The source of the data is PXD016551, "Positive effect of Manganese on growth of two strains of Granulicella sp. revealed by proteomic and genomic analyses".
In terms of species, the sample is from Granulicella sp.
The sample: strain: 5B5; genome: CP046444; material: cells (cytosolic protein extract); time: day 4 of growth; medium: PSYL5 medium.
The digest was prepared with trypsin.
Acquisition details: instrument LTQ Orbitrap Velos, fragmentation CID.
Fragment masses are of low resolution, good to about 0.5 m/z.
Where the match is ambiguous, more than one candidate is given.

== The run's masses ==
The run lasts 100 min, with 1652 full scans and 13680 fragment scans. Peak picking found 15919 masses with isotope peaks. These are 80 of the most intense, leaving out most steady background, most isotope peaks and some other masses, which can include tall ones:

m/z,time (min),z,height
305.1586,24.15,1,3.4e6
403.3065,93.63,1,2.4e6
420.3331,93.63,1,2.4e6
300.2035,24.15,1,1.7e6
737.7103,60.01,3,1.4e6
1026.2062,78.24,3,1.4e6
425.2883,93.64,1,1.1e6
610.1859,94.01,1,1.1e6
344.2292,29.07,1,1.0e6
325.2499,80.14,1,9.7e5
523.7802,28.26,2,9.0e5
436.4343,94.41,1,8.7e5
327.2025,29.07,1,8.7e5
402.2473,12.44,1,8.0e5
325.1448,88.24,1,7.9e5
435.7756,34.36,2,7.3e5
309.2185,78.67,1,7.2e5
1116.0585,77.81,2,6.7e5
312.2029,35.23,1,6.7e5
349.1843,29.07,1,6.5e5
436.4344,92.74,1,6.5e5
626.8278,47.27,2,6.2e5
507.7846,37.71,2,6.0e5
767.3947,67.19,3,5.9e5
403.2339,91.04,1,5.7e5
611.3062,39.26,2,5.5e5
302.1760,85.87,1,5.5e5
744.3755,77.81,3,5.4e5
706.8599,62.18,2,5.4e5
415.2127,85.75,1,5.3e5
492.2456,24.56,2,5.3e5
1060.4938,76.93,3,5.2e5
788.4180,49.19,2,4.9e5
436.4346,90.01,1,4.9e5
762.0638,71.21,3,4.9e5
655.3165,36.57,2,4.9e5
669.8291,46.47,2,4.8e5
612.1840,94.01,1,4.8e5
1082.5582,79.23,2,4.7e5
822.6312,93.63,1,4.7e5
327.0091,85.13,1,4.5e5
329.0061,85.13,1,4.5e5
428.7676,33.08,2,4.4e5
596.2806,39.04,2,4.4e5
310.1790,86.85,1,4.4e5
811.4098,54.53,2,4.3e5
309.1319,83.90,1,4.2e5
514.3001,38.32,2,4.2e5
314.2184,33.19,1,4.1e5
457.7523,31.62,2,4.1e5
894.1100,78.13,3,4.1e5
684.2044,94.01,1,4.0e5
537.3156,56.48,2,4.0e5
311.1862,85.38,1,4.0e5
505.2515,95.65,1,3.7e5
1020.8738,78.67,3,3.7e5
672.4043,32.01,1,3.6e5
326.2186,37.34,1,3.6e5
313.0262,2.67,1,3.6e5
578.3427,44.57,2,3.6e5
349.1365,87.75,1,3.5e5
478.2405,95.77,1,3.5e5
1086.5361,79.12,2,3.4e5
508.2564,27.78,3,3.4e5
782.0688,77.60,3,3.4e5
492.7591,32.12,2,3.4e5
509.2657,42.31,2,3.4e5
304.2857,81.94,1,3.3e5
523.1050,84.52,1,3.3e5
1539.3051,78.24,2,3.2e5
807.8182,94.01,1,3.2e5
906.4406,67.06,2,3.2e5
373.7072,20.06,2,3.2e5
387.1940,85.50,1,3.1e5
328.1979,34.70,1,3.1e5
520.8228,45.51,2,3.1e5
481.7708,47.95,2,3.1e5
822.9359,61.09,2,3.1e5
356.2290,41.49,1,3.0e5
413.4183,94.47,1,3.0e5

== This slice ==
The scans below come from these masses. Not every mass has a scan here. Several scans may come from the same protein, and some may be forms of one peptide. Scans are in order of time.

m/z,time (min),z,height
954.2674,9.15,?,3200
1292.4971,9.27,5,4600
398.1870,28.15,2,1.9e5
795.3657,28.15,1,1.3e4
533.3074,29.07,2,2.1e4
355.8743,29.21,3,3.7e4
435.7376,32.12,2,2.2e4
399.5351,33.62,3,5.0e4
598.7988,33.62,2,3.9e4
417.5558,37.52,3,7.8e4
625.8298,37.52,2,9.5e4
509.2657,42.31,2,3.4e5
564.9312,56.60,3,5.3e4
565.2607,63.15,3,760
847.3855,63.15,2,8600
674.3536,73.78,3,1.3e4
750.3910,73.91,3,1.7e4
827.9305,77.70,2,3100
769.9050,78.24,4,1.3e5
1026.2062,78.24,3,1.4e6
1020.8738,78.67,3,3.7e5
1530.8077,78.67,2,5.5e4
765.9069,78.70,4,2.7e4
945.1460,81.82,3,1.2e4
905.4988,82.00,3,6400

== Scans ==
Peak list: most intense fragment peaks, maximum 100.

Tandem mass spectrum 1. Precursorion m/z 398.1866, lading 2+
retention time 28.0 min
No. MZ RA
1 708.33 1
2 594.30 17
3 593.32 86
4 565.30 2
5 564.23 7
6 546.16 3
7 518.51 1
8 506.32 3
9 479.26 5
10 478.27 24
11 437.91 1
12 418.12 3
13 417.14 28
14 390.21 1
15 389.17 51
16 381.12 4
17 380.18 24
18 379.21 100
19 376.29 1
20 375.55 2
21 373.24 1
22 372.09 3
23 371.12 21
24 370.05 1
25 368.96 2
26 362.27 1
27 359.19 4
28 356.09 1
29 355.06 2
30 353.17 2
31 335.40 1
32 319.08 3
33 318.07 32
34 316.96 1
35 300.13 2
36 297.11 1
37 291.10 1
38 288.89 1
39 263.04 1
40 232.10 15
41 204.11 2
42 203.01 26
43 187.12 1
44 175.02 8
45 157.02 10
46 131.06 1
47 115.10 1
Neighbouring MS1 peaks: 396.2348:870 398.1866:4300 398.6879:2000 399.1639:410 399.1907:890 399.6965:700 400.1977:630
Rank 1: SDDVFGR 99%
From: DNA-directed RNA polymerase subunit beta (rpoB, A0A4Q0T5U3, Granulicella sibirica)
Assigned peaks: y1-18 (157.02), a2 or y1 (175.02), b2 (203.01), y2 (232.10), b3-18 (300.13), b3 (318.07), y3 (379.21), y3 isotope (380.18), parent-18^2 (389.17), b4 (417.14), b4 isotope (418.12), y4 (478.27), y4 isotope (479.26), b5-18 (546.16), b5 (564.23), b5 isotope (565.30), y5 (593.32), y5 isotope (594.30)

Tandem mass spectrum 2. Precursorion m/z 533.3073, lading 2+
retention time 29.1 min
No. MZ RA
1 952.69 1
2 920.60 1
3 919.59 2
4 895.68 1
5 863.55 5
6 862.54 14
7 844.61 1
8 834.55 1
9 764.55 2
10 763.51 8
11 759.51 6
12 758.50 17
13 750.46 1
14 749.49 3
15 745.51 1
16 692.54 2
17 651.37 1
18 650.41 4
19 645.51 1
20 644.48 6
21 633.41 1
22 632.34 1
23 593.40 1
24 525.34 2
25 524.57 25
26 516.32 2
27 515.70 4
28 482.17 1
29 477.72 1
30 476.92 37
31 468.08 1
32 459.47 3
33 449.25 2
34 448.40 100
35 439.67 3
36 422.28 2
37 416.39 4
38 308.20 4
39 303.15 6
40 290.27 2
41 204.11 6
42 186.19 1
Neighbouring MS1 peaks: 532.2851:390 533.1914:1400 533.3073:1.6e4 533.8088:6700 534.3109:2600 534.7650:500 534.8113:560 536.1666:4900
Rank 1: IGHNDILVGK 99%
From: DNA-directed RNA polymerase subunit beta (rpoB, A0A4Q0T5U3, Granulicella sibirica)
Assigned peaks: y2 (204.11), y3 (303.15), b3 (308.20), y4 (416.39), y8^2 (448.40), y9^2 (476.92), parent-18^2 (524.57), y6 (644.48), y6 isotope (645.51), b6 (650.41), b6 isotope (651.37), y7 (758.50), y7 isotope (759.51), b7 (763.51), b7 isotope (764.55), b8 (862.54), b8 isotope (863.55), b9 (919.59)

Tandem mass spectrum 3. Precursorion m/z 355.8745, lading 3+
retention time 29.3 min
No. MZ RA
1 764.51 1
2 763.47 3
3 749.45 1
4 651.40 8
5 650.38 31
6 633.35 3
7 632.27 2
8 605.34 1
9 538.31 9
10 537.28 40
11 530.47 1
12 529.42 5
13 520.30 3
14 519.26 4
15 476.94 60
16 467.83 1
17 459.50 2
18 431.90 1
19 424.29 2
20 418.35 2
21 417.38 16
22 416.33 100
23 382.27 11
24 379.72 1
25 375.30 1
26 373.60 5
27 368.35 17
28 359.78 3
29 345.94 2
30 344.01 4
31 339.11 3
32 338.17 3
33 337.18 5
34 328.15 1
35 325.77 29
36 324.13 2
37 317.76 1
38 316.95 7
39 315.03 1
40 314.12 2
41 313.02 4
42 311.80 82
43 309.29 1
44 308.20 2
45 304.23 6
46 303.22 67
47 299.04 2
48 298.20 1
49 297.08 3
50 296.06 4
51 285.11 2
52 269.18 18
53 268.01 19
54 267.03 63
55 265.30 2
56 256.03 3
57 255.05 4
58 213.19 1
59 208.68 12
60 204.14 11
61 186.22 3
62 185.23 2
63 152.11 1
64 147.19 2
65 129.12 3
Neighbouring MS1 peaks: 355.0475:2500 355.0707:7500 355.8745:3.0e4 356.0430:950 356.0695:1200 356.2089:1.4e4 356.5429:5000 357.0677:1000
Same neutral mass as scan 2, in a different charge state and at about the same time. The peaks in common include that scan's b3, b6, b7, y2, y3, y4 and y9^2.
Rank 1: IGHNDILVGK 99%
From: DNA-directed RNA polymerase subunit beta (rpoB, A0A4Q0T5U3, Granulicella sibirica)
Assigned peaks: y1-18 (129.12), y2-18 (186.22), y2 (204.14), y4^2 (208.68), y3 (303.22), b3 (308.20), b6^2 (325.77), b7^2 (382.27), y4 (416.33), y4 isotope (417.38), y9^2 (476.94), b5-18 (519.26), y5 (529.42), y5 isotope (530.47), b5 (537.28), b5 isotope (538.31), b6-17 (633.35), b6 (650.38), b6 isotope (651.40), b7 (763.47), b7 isotope (764.51)

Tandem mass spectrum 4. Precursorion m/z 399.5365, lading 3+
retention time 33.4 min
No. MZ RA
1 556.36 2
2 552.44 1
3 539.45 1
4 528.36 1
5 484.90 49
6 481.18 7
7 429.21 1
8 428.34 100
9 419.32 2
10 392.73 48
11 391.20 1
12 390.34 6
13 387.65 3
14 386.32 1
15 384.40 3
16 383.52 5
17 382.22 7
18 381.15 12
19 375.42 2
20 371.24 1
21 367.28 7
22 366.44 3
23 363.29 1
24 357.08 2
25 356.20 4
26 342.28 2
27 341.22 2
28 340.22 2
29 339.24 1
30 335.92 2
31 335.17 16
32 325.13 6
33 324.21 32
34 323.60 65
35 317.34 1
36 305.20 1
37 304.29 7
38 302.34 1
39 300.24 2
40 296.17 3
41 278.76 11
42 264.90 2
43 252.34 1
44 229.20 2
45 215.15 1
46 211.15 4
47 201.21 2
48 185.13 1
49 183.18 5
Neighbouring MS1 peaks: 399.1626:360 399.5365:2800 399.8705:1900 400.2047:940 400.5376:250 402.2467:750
Rank 1: EVLADLHDER 99%
From: DNA-directed RNA polymerase subunit beta (rpoB, A0A4Q0T5U3, Granulicella sibirica)
Assigned peaks: b2-18 (211.15), b2 (229.20), y4^2 (278.76), y2 (304.29), y8^3 (323.60), b3-18 (324.21), y5^2 (335.17), b7-18^2 or b7-17^2 (381.15), y6^2 (392.73), y7^2 (428.34), y8^2 (484.90), y4 (556.36)

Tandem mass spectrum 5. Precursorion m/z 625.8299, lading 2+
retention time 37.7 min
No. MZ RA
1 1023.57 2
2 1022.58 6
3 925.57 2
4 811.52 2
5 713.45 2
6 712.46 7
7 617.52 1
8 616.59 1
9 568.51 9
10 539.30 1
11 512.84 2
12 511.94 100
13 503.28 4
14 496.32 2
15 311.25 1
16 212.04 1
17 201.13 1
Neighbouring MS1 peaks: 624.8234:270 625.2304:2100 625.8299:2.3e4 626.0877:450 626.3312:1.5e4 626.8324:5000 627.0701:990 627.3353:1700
Rank 1: DIPNVSEHALR 99%
From: DNA-directed RNA polymerase subunit beta (rpoB, A0A4Q0T5U3, Granulicella sibirica)
Assigned peaks: a2 (201.13), y4 (496.32), y9^2 (511.94), b5 (539.30), y10^2 (568.51), y6 (712.46), y6 isotope (713.45), y7 (811.52), y8 (925.57), y9 (1022.58), y9 isotope (1023.57)

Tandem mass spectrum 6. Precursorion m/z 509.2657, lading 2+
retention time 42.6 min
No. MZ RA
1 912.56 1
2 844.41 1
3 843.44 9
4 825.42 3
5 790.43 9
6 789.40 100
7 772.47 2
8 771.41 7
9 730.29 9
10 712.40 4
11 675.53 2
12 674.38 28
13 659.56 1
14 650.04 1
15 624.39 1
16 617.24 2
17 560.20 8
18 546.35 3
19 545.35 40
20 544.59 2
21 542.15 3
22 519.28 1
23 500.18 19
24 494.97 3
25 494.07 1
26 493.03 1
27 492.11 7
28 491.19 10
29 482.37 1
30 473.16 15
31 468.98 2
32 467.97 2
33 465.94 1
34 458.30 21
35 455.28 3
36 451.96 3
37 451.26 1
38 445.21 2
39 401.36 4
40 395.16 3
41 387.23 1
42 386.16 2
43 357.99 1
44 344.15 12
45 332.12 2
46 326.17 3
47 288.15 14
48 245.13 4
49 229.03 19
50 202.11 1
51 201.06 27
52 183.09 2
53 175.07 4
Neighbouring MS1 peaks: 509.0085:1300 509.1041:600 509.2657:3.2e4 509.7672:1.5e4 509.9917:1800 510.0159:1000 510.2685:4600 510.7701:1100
Rank 1: DLDESGIIR 99%
From: DNA-directed RNA polymerase subunit beta (rpoB, A0A4Q0T5U3, Granulicella sibirica)
Assigned peaks: y1 (175.07), a2 (201.06), b2 (229.03), y2 (288.15), b3-18 (326.17), b3 (344.15), y7-18^2 (386.16), y7^2 (395.16), y3 (401.36), a4 (445.21), y8^2 (451.96), b4-18 (455.28), y4 (458.30), b4 (473.16), parent-18^2 (500.18), b5-18 (542.15), y5 (545.35), y5 isotope (546.35), b5 (560.20), b6 (617.24), y6 (674.38), y6 isotope (675.53), b7-18 (712.40), b7 (730.29), y7-18 (771.41), y7 (789.40), y7 isotope (790.43), b8-18 (825.42), b8 (843.44), b8 isotope (844.41)

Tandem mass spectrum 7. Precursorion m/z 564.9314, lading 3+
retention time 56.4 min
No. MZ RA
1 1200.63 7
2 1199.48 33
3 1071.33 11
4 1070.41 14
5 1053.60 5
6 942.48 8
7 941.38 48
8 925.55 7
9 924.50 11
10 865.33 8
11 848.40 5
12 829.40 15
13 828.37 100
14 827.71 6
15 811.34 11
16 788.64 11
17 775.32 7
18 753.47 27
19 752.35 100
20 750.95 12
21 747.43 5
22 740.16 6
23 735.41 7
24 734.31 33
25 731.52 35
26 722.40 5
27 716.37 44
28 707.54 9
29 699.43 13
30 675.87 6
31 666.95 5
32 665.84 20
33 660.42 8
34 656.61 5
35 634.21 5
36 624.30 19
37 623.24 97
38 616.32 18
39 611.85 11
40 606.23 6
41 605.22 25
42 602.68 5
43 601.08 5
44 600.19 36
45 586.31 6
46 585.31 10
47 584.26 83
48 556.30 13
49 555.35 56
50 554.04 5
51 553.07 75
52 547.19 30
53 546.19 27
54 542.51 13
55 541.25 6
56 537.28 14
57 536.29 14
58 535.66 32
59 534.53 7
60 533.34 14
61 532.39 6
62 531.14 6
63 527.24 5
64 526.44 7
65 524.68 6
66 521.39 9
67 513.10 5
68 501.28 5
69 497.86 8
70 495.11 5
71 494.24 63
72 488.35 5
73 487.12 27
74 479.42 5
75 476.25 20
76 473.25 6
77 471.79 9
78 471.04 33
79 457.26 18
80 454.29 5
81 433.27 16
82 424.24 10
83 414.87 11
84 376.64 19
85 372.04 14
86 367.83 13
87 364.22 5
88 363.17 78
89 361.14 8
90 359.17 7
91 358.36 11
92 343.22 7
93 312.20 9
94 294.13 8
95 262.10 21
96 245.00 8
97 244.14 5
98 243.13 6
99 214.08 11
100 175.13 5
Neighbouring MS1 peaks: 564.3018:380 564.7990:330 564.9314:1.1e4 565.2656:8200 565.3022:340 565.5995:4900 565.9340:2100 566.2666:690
Rank 1: VNEQIDEIEEMTSR 99%
From: DNA-directed RNA polymerase subunit beta (rpoB, A0A4Q0T5U3, Granulicella sibirica)
Assigned peaks: y1 (175.13), b2 (214.08), y2 (262.10), y5^2 (312.20), b3 (343.22), y3 (363.17), y3 isotope (364.22), y6^2 (376.64), b7^2 (414.87), y7-18^2 (424.24), y7^2 (433.27), b8^2 or b4 (471.04), y4-18 (476.25), y4 (494.24), y4 isotope (495.11), y8^2 (497.86), b9^2 (535.66), y9-18^2 (546.19), y9^2 (555.35), b5 (584.26), b5 isotope (585.31), b10^2 (600.19), y5-18 (605.22), y10^2 (611.85), y5 (623.24), y5 isotope (624.30), b11^2 (665.84), y11^2 (675.87), b6 (699.43), b12^2 (716.37), y6-18 (734.31), y6-18 isotope (735.41), b13-18^2 (750.95), y6 (752.35), y6 isotope (753.47), b7-17 (811.34), b7 (828.37), b7 isotope (829.40), y7 (865.33), b8 (941.38), b8 isotope (942.48), b9 (1070.41), b9 isotope (1071.33), b10 (1199.48), b10 isotope (1200.63)

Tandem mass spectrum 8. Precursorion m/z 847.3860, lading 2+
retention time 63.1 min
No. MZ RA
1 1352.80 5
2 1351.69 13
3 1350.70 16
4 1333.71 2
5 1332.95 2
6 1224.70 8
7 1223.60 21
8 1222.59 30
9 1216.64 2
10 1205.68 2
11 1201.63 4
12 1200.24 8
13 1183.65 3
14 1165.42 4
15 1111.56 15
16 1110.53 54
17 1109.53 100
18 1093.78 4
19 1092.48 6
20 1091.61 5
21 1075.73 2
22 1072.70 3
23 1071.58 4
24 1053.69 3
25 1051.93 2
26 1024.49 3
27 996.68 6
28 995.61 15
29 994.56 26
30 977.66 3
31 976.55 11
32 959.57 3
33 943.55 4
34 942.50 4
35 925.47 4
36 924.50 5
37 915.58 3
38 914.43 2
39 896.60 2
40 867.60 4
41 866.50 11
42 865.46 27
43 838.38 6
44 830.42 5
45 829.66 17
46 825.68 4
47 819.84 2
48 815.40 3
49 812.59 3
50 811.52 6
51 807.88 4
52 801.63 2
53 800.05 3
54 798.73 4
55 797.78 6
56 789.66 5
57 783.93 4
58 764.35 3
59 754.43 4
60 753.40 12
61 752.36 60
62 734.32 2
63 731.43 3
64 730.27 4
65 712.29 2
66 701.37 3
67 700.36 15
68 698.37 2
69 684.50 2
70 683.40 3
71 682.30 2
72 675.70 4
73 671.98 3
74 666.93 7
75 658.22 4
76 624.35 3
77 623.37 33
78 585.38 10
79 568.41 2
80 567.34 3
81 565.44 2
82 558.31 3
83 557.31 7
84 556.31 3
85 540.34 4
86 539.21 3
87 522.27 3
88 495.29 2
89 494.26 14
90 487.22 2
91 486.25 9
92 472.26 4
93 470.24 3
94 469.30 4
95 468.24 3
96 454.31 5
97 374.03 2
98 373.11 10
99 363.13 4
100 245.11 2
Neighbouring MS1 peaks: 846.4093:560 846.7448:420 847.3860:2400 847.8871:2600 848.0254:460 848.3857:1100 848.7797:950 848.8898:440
Against scan 7, this peptide measures about 0.99 Da heavier. Recurring here: that scan's y4, y5, y6 and y7.
Rank 1: VN[+0.9840]EQIDEIEEMTSR 85%; else VNEQ[+0.9840]IDEIEEMTSR 10%
From: DNA-directed RNA polymerase subunit beta (rpoB, A0A4Q0T5U3, Granulicella sibirica)
Assigned peaks for the leading candidate: b4-18 (454.31), b4 (472.26), y4 (494.26), y4 isotope (495.29), a5 (557.31), b5-18 (567.34), b5 (585.38), y5 (623.37), y5 isotope (624.35), b6-18 (682.30), b6-17 (683.40), b6 (700.36), b6 isotope (701.37), y6-18 (734.32), y6 (752.36), y6 isotope (753.40), y7 (865.46), y7 isotope (866.50), b8-18 (924.50), b8 (942.50), y8-18 (976.55), y8-18 isotope (977.66), y8 (994.56), y8 isotope (995.61), b9 (1071.58), b9 isotope (1072.70), y9-18 (1091.61), y9-17 (1092.48), y9 (1109.53), y9 isotope (1110.53), y10 (1222.59), y10 isotope (1223.60), y11 (1350.70), y11 isotope (1351.69)

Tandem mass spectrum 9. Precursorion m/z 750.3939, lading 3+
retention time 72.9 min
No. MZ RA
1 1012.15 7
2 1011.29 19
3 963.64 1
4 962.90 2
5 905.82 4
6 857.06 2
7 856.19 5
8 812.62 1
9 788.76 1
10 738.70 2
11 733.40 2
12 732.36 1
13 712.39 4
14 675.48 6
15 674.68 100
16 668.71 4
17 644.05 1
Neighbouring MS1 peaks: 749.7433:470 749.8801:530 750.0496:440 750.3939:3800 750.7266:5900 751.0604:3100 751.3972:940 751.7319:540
Rank 1: DIPNVSEHALRDLDESGIIR 90%
From: DNA-directed RNA polymerase subunit beta (rpoB, A0A4Q0T5U3, Granulicella sibirica)
Assigned peaks: y19^3 (712.39), y15^2 (856.19), y16^2 (905.82), y17^2 (962.90), y18^2 (1011.29)

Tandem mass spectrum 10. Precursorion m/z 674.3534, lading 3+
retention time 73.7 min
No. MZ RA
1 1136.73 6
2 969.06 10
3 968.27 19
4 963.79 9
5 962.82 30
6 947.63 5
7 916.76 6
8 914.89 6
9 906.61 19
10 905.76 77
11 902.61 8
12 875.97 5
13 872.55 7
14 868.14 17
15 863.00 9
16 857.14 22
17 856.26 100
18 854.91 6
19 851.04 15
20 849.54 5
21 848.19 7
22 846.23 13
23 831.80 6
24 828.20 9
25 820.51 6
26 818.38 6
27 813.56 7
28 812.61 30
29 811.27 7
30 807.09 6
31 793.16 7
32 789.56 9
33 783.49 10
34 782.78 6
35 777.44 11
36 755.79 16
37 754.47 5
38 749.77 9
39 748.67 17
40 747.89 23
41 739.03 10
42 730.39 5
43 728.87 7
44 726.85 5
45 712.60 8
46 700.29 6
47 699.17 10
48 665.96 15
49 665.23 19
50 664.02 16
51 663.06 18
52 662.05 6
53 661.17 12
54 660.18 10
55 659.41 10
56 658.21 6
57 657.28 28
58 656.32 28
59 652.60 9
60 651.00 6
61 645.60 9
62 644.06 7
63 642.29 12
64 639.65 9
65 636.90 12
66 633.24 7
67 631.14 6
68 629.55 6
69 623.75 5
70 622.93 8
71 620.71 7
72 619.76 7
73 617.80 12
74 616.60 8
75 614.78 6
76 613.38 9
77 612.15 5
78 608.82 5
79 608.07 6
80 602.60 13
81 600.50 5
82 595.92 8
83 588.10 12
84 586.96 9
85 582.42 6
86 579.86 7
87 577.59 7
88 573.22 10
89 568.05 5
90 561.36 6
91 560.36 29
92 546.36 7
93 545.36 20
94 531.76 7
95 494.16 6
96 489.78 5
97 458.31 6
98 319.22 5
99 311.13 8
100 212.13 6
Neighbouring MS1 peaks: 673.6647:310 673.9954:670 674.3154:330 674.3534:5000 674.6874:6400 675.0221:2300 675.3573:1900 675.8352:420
Relative to scan 9, the neutral mass is about 228.12 Da lighter. Shared peaks include scan 9's y15^2, y16^2 and y17^2.
Rank 1: PNVSEHALRDLDESGIIR 99%
From: DNA-directed RNA polymerase subunit beta (rpoB, A0A4Q0T5U3, Granulicella sibirica)
Assigned peaks: b2 (212.13), b3 (311.13), y4 (458.31), y5 (545.36), y5 isotope (546.36), b10^2 (560.36), y17^3 (642.29), y11^2 (644.06), y6-18 (656.32), b13^2 or y13-18^2 (739.03), y13^2 (747.89), y7 (789.56), y14^2 (812.61), y15^2 (856.26), y8 (902.61), y16^2 (905.76), y17^2 (962.82)

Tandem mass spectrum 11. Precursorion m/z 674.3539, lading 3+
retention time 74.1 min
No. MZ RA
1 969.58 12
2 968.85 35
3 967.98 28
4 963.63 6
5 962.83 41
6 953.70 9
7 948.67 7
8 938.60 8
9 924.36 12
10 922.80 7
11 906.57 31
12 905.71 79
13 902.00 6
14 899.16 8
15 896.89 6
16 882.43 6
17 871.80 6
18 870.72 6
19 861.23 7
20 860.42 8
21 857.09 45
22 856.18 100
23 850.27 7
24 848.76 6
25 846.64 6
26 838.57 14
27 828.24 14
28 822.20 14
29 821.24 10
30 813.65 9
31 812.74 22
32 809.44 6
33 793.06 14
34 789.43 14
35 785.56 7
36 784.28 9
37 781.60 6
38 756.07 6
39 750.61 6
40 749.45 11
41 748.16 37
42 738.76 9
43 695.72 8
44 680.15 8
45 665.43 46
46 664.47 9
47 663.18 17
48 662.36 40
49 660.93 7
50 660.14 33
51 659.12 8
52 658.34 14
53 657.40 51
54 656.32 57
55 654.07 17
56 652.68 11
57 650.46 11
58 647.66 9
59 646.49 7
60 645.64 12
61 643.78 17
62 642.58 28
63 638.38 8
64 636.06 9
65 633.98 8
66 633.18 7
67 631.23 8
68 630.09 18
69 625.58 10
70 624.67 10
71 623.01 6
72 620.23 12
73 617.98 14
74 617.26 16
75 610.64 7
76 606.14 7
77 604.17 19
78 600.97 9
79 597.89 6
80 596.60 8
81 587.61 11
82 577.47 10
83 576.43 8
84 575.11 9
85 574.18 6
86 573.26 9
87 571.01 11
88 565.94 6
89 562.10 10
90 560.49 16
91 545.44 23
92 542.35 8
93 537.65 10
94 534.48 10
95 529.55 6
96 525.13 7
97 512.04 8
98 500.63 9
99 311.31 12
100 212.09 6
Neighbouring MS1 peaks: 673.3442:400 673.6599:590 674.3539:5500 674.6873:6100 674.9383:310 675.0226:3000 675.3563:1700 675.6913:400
Same precursor as scan 10 and at about the same time. Shared peaks include scan 10's b10^2, y5, y7, y13^2, y14^2, y15^2, y16^2 and y17^2.
Rank 1: PNVSEHALRDLDESGIIR 99%
From: DNA-directed RNA polymerase subunit beta (rpoB, A0A4Q0T5U3, Granulicella sibirica)
Assigned peaks: b2 (212.09), b3 (311.31), y5 (545.44), b10^2 (560.49), y10^2 (587.61), b6 (664.47), b12-18^2 (665.43), y13^2 (748.16), y7 (789.43), y14^2 (812.74), y15^2 (856.18), y16^2 (905.71), y17^2 (962.83)

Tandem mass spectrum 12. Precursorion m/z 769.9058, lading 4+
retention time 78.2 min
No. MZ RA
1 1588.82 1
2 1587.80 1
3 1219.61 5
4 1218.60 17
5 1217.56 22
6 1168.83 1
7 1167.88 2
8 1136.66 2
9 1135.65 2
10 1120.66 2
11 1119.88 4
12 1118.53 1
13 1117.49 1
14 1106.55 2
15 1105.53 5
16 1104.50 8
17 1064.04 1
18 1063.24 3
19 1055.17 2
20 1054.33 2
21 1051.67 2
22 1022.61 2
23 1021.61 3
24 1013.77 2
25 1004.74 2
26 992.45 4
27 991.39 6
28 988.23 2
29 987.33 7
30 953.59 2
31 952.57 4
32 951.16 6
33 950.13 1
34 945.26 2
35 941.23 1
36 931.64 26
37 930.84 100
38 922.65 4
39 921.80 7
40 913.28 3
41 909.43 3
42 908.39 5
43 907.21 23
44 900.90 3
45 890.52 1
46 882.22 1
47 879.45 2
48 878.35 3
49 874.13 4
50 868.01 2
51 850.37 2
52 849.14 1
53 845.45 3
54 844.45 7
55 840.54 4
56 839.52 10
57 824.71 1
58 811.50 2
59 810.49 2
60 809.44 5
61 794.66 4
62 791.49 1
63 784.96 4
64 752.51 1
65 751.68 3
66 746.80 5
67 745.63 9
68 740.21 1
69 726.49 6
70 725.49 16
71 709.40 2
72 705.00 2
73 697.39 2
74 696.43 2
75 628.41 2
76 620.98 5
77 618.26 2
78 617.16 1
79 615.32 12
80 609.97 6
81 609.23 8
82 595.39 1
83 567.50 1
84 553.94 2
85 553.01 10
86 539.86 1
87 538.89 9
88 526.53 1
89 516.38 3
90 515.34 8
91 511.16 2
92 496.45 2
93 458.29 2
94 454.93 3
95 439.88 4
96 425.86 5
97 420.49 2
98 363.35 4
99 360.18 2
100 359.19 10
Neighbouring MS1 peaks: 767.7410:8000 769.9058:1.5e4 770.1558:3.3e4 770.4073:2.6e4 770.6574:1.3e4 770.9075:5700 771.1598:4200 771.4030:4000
Rank 1: ILPEEDM[+15.9949]PYLPDGTPVEIVLNPLGVPSR 98%
From: DNA-directed RNA polymerase subunit beta (rpoB, A0A4Q0T5U3, Granulicella sibirica)
Assigned peaks: y3 (359.19), y3 isotope (360.18), y7^2 (363.35), y4 (458.29), y5 (515.34), y5 isotope (516.38), b9^2 (553.01), b10^2 (609.23), y7 (725.49), y7 isotope (726.49), y14^2 (745.63), y8 (839.52), y8 isotope (840.54), b7 (844.45), b7 isotope (845.45), y18^2 (930.84), y9 (952.57), y9 isotope (953.59), y19^2 (987.33), b19^2 (1063.24), b9 (1104.50), b9 isotope (1105.53), b10 (1217.56), b10 isotope (1218.60), b14 (1587.80), b14 isotope (1588.82)

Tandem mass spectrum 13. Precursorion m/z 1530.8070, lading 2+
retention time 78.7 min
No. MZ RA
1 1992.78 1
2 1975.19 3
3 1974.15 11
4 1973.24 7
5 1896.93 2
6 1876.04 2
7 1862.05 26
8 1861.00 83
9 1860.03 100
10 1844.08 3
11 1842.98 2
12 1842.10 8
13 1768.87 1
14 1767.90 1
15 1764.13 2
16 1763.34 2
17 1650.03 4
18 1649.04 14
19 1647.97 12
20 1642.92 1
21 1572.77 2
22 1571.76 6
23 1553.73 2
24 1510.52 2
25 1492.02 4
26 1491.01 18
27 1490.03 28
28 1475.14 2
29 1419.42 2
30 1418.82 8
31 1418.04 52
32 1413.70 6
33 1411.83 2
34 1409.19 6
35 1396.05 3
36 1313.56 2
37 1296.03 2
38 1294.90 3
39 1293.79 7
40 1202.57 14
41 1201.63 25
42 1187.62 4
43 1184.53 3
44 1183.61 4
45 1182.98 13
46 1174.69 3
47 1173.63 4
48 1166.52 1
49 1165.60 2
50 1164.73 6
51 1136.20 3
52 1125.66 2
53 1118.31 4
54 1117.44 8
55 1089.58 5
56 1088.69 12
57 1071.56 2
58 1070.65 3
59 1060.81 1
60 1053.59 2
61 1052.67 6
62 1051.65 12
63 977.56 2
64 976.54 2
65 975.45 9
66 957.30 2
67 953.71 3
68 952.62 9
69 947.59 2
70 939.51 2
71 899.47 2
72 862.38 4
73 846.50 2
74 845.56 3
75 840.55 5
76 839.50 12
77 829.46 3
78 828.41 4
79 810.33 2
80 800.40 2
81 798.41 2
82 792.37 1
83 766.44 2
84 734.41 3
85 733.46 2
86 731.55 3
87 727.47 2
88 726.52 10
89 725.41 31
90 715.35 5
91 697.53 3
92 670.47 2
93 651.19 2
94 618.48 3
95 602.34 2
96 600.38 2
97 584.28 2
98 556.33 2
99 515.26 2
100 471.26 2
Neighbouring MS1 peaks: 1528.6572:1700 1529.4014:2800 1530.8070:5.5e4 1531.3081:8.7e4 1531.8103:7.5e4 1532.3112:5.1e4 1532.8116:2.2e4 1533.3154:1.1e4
Compared with scan 12, this peptide measures about 15.99 Da lighter. Shared peaks include scan 12's y5, y7, y8 and y9. Moved by the same mass: scan 12's b7 to 828.41, b9 to 1088.69, b10 to 1201.63, b14 to 1571.76.
Rank 1: ILPEEDMPYLPDGTPVEIVLNPLGVPSR 99%
From: DNA-directed RNA polymerase subunit beta (rpoB, A0A4Q0T5U3, Granulicella sibirica)
Assigned peaks: y5 (515.26), y7 (725.41), y7 isotope (726.52), b7-18 (810.33), b7 (828.41), b7 isotope (829.46), y8 (839.50), y8 isotope (840.55), y9 (952.62), y9 isotope (953.71), y10 (1051.65), y10 isotope (1052.67), b9-18 (1070.65), b9-18 isotope (1071.56), b9 (1088.69), b9 isotope (1089.58), y21^2 (1117.44), y11 (1164.73), y11 isotope (1165.60), a10 (1173.63), y22^2 (1182.98), b10-18 (1183.61), b10-18 isotope (1184.53), b10 (1201.63), b10 isotope (1202.57), y12 (1293.79), y12 isotope (1294.90), b12 (1413.70), y26^2 (1418.04), y14 (1490.03), y14 isotope (1491.01), b14-18 (1553.73), b14 (1571.76), b14 isotope (1572.77), y16 (1647.97), y16 isotope (1649.04), b16 (1767.90), b16 isotope (1768.87), y18-18 (1842.10), y18 (1860.03), y18 isotope (1861.00), b17 (1896.93), y19 (1973.24)

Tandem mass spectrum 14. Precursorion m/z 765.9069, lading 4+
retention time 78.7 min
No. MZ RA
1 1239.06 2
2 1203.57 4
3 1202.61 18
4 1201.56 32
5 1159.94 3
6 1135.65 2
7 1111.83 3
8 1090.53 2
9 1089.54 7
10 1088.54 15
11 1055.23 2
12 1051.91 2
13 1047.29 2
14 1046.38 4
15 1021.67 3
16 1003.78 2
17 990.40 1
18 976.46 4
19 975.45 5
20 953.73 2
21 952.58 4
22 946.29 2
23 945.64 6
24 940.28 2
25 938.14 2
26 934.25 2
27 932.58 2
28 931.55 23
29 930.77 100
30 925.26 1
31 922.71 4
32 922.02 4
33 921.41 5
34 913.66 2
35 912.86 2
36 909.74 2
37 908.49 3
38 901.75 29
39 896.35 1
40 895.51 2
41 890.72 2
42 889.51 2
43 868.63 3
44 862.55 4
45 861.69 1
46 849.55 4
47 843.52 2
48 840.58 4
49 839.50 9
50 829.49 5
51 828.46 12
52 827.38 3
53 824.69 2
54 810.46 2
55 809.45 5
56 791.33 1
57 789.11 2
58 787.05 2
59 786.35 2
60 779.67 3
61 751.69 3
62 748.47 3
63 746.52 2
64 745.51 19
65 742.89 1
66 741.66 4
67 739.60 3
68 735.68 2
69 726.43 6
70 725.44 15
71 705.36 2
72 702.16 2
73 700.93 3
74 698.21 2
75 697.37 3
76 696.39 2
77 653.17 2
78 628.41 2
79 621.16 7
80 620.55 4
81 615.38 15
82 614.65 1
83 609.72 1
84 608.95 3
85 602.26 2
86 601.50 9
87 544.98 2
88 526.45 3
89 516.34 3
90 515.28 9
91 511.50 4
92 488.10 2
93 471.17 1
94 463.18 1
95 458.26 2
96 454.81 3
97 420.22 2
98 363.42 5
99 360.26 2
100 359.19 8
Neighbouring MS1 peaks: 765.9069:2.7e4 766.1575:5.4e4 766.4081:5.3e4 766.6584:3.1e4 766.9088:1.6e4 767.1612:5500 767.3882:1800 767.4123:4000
Same neutral mass as scan 13, in a different charge state and at about the same time. Shared peaks include scan 13's b7, b9, b10, y5, y7, y8 and y9.
Rank 1: ILPEEDMPYLPDGTPVEIVLNPLGVPSR 99%
From: DNA-directed RNA polymerase subunit beta (rpoB, A0A4Q0T5U3, Granulicella sibirica)
Assigned peaks: y3 (359.19), y3 isotope (360.26), y5 (515.28), y5 isotope (516.34), b10^2 (601.50), b6 (697.37), y7 (725.44), y7 isotope (726.43), y14^2 (745.51), b7 (828.46), b7 isotope (829.49), y8 (839.50), y8 isotope (840.58), y18^2 (930.77), y9 (952.58), y9 isotope (953.73), b9 (1088.54), b9 isotope (1089.54), b10 (1201.56), b10 isotope (1202.61)

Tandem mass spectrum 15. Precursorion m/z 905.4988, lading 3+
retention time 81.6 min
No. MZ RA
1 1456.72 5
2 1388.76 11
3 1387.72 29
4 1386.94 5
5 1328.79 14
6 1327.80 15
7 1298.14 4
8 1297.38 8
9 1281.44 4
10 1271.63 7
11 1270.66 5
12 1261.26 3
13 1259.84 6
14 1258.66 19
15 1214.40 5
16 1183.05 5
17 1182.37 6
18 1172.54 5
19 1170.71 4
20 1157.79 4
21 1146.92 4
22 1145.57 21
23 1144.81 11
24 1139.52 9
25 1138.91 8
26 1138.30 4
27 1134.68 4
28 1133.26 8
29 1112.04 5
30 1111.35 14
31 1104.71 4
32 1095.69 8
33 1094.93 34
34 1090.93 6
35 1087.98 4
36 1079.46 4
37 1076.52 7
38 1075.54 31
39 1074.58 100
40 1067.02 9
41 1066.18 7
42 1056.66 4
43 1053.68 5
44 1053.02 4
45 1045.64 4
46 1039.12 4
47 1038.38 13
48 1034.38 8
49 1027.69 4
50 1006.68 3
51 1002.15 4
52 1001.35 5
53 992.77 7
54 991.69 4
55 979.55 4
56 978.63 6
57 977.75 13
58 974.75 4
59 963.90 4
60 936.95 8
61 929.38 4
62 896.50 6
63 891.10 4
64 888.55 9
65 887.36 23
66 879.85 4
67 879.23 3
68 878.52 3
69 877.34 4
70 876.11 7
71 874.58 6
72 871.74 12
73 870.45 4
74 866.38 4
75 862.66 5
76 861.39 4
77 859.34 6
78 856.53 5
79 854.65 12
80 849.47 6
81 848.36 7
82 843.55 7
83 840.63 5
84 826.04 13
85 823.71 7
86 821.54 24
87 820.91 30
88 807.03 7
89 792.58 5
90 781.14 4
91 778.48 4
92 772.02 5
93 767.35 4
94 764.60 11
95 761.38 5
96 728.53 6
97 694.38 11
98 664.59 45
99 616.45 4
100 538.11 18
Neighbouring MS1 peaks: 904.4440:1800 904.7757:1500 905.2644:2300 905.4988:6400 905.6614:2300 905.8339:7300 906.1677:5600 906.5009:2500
Rank 1: IYEAIVKGEAAIEPGVPESFNVLIR 99%
From: DNA-directed RNA polymerase subunit beta (rpoB, A0A4Q0T5U3, Granulicella sibirica)
Assigned peaks: b10^2 or y9^2 (538.11), y12^2 (664.59), b13^2 (694.38), y6 (761.38), y15^2 or b16^2 (820.91), b8 (874.58), b19^2 (977.75), y9 or b10 (1074.58), b11 (1145.57), b12 (1258.66), b12 isotope (1259.84), b24^2 (1270.66), y12 (1327.80), y12 isotope (1328.79), b13 (1387.72), b13 isotope (1388.76), y13 (1456.72)

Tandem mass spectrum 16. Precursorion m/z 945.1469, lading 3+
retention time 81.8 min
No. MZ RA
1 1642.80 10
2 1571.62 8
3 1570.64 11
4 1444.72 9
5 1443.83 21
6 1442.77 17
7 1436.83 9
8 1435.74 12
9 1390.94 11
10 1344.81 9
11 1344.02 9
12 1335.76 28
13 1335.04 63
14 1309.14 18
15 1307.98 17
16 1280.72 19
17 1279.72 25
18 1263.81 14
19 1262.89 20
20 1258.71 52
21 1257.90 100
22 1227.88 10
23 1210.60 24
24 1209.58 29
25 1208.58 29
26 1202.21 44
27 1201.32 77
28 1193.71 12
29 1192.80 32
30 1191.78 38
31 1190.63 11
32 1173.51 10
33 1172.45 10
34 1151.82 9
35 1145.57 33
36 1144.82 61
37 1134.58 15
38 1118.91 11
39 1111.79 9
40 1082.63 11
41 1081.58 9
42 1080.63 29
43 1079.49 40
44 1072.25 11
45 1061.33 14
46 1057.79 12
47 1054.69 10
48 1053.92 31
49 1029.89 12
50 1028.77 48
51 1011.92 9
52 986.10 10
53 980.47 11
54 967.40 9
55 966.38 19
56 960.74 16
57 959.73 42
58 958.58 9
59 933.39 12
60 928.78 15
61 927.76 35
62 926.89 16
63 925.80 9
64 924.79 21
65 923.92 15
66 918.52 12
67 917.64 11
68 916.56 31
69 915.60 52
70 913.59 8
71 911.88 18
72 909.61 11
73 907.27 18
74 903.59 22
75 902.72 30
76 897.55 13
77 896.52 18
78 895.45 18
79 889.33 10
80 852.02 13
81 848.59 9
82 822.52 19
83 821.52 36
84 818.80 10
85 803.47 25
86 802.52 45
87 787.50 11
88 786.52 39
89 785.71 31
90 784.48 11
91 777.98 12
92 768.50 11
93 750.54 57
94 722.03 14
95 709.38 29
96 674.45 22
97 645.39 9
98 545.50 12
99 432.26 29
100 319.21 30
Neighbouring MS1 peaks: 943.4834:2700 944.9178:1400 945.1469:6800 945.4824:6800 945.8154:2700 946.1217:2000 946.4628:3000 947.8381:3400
Rank 1: FGEM[+15.9949]EVWALEAYGAAYILQELLTAK isolated at M+1 98%
From: DNA-directed RNA polymerase subunit beta (rpoB, A0A4Q0T5U3, Granulicella sibirica)
Assigned peaks: y3 (319.21), y4 (432.26), y5 (545.50), y6 (674.45), b6 (709.38), b12^2 (722.03), b13^2 (750.54), y7-18 (784.48), b14^2 (785.71), y7 (802.52), y7 isotope (803.47), b15^2 (821.52), b7 (895.45), y8 (915.60), y8 isotope (916.56), b17^2 (959.73), b8 (966.38), b8 isotope (967.40), y9 (1028.77), y9 isotope (1029.89), b9 (1079.49), b9 isotope (1080.63), b20^2 (1144.82), y10 (1191.78), y10 isotope (1192.80), b21^2 (1201.32), b10 (1208.58), b22^2 (1257.90), y11 (1262.89), y11 isotope (1263.81), b11 (1279.72), b11 isotope (1280.72), y13 (1390.94), b12 (1442.77), b14 (1570.64), b14 isotope (1571.62)

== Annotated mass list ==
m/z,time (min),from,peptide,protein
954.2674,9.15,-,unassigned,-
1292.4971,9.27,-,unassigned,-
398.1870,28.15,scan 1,SDDVFGR,rpoB
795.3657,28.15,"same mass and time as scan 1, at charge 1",SDDVFGR,rpoB
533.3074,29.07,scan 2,IGHNDILVGK,rpoB
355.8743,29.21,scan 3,IGHNDILVGK,rpoB
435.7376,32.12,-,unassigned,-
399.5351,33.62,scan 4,EVLADLHDER,rpoB
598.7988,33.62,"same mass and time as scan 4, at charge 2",EVLADLHDER,rpoB
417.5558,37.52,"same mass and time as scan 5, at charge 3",DIPNVSEHALR,rpoB
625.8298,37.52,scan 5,DIPNVSEHALR,rpoB
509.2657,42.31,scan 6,DLDESGIIR,rpoB
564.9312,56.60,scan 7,VNEQIDEIEEMTSR,rpoB
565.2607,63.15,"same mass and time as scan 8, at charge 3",VN[+0.9840]EQIDEIEEMTSR (site uncertain),rpoB
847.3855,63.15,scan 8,VN[+0.9840]EQIDEIEEMTSR (site uncertain),rpoB
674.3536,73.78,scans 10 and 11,PNVSEHALRDLDESGIIR,rpoB
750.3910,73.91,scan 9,DIPNVSEHALRDLDESGIIR,rpoB
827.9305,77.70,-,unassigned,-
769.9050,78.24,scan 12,ILPEEDM[+15.9949]PYLPDGTPVEIVLNPLGVPSR,rpoB
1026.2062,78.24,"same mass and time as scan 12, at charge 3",ILPEEDM[+15.9949]PYLPDGTPVEIVLNPLGVPSR,rpoB
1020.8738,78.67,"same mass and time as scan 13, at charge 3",ILPEEDMPYLPDGTPVEIVLNPLGVPSR,rpoB
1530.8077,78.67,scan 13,ILPEEDMPYLPDGTPVEIVLNPLGVPSR,rpoB
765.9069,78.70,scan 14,ILPEEDMPYLPDGTPVEIVLNPLGVPSR,rpoB
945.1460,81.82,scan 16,FGEM[+15.9949]EVWALEAYGAAYILQELLTAK isolated at M+1,rpoB
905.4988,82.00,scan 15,IYEAIVKGEAAIEPGVPESFNVLIR,rpoB

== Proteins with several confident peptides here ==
- Scans 1, 2, 3, 4, 5, 6, 7, 8, 9, 10, 11, 12, 13, 14, 15 and 16: 11 peptides of DNA-directed RNA polymerase subunit beta (rpoB, A0A4Q0T5U3, Granulicella sibirica). These scans cover residues 967-986, 991-1000, 1097-1106, 1143-1156, 1215-1242, 1403-1434 and 1437-1461 of its 1490 residues.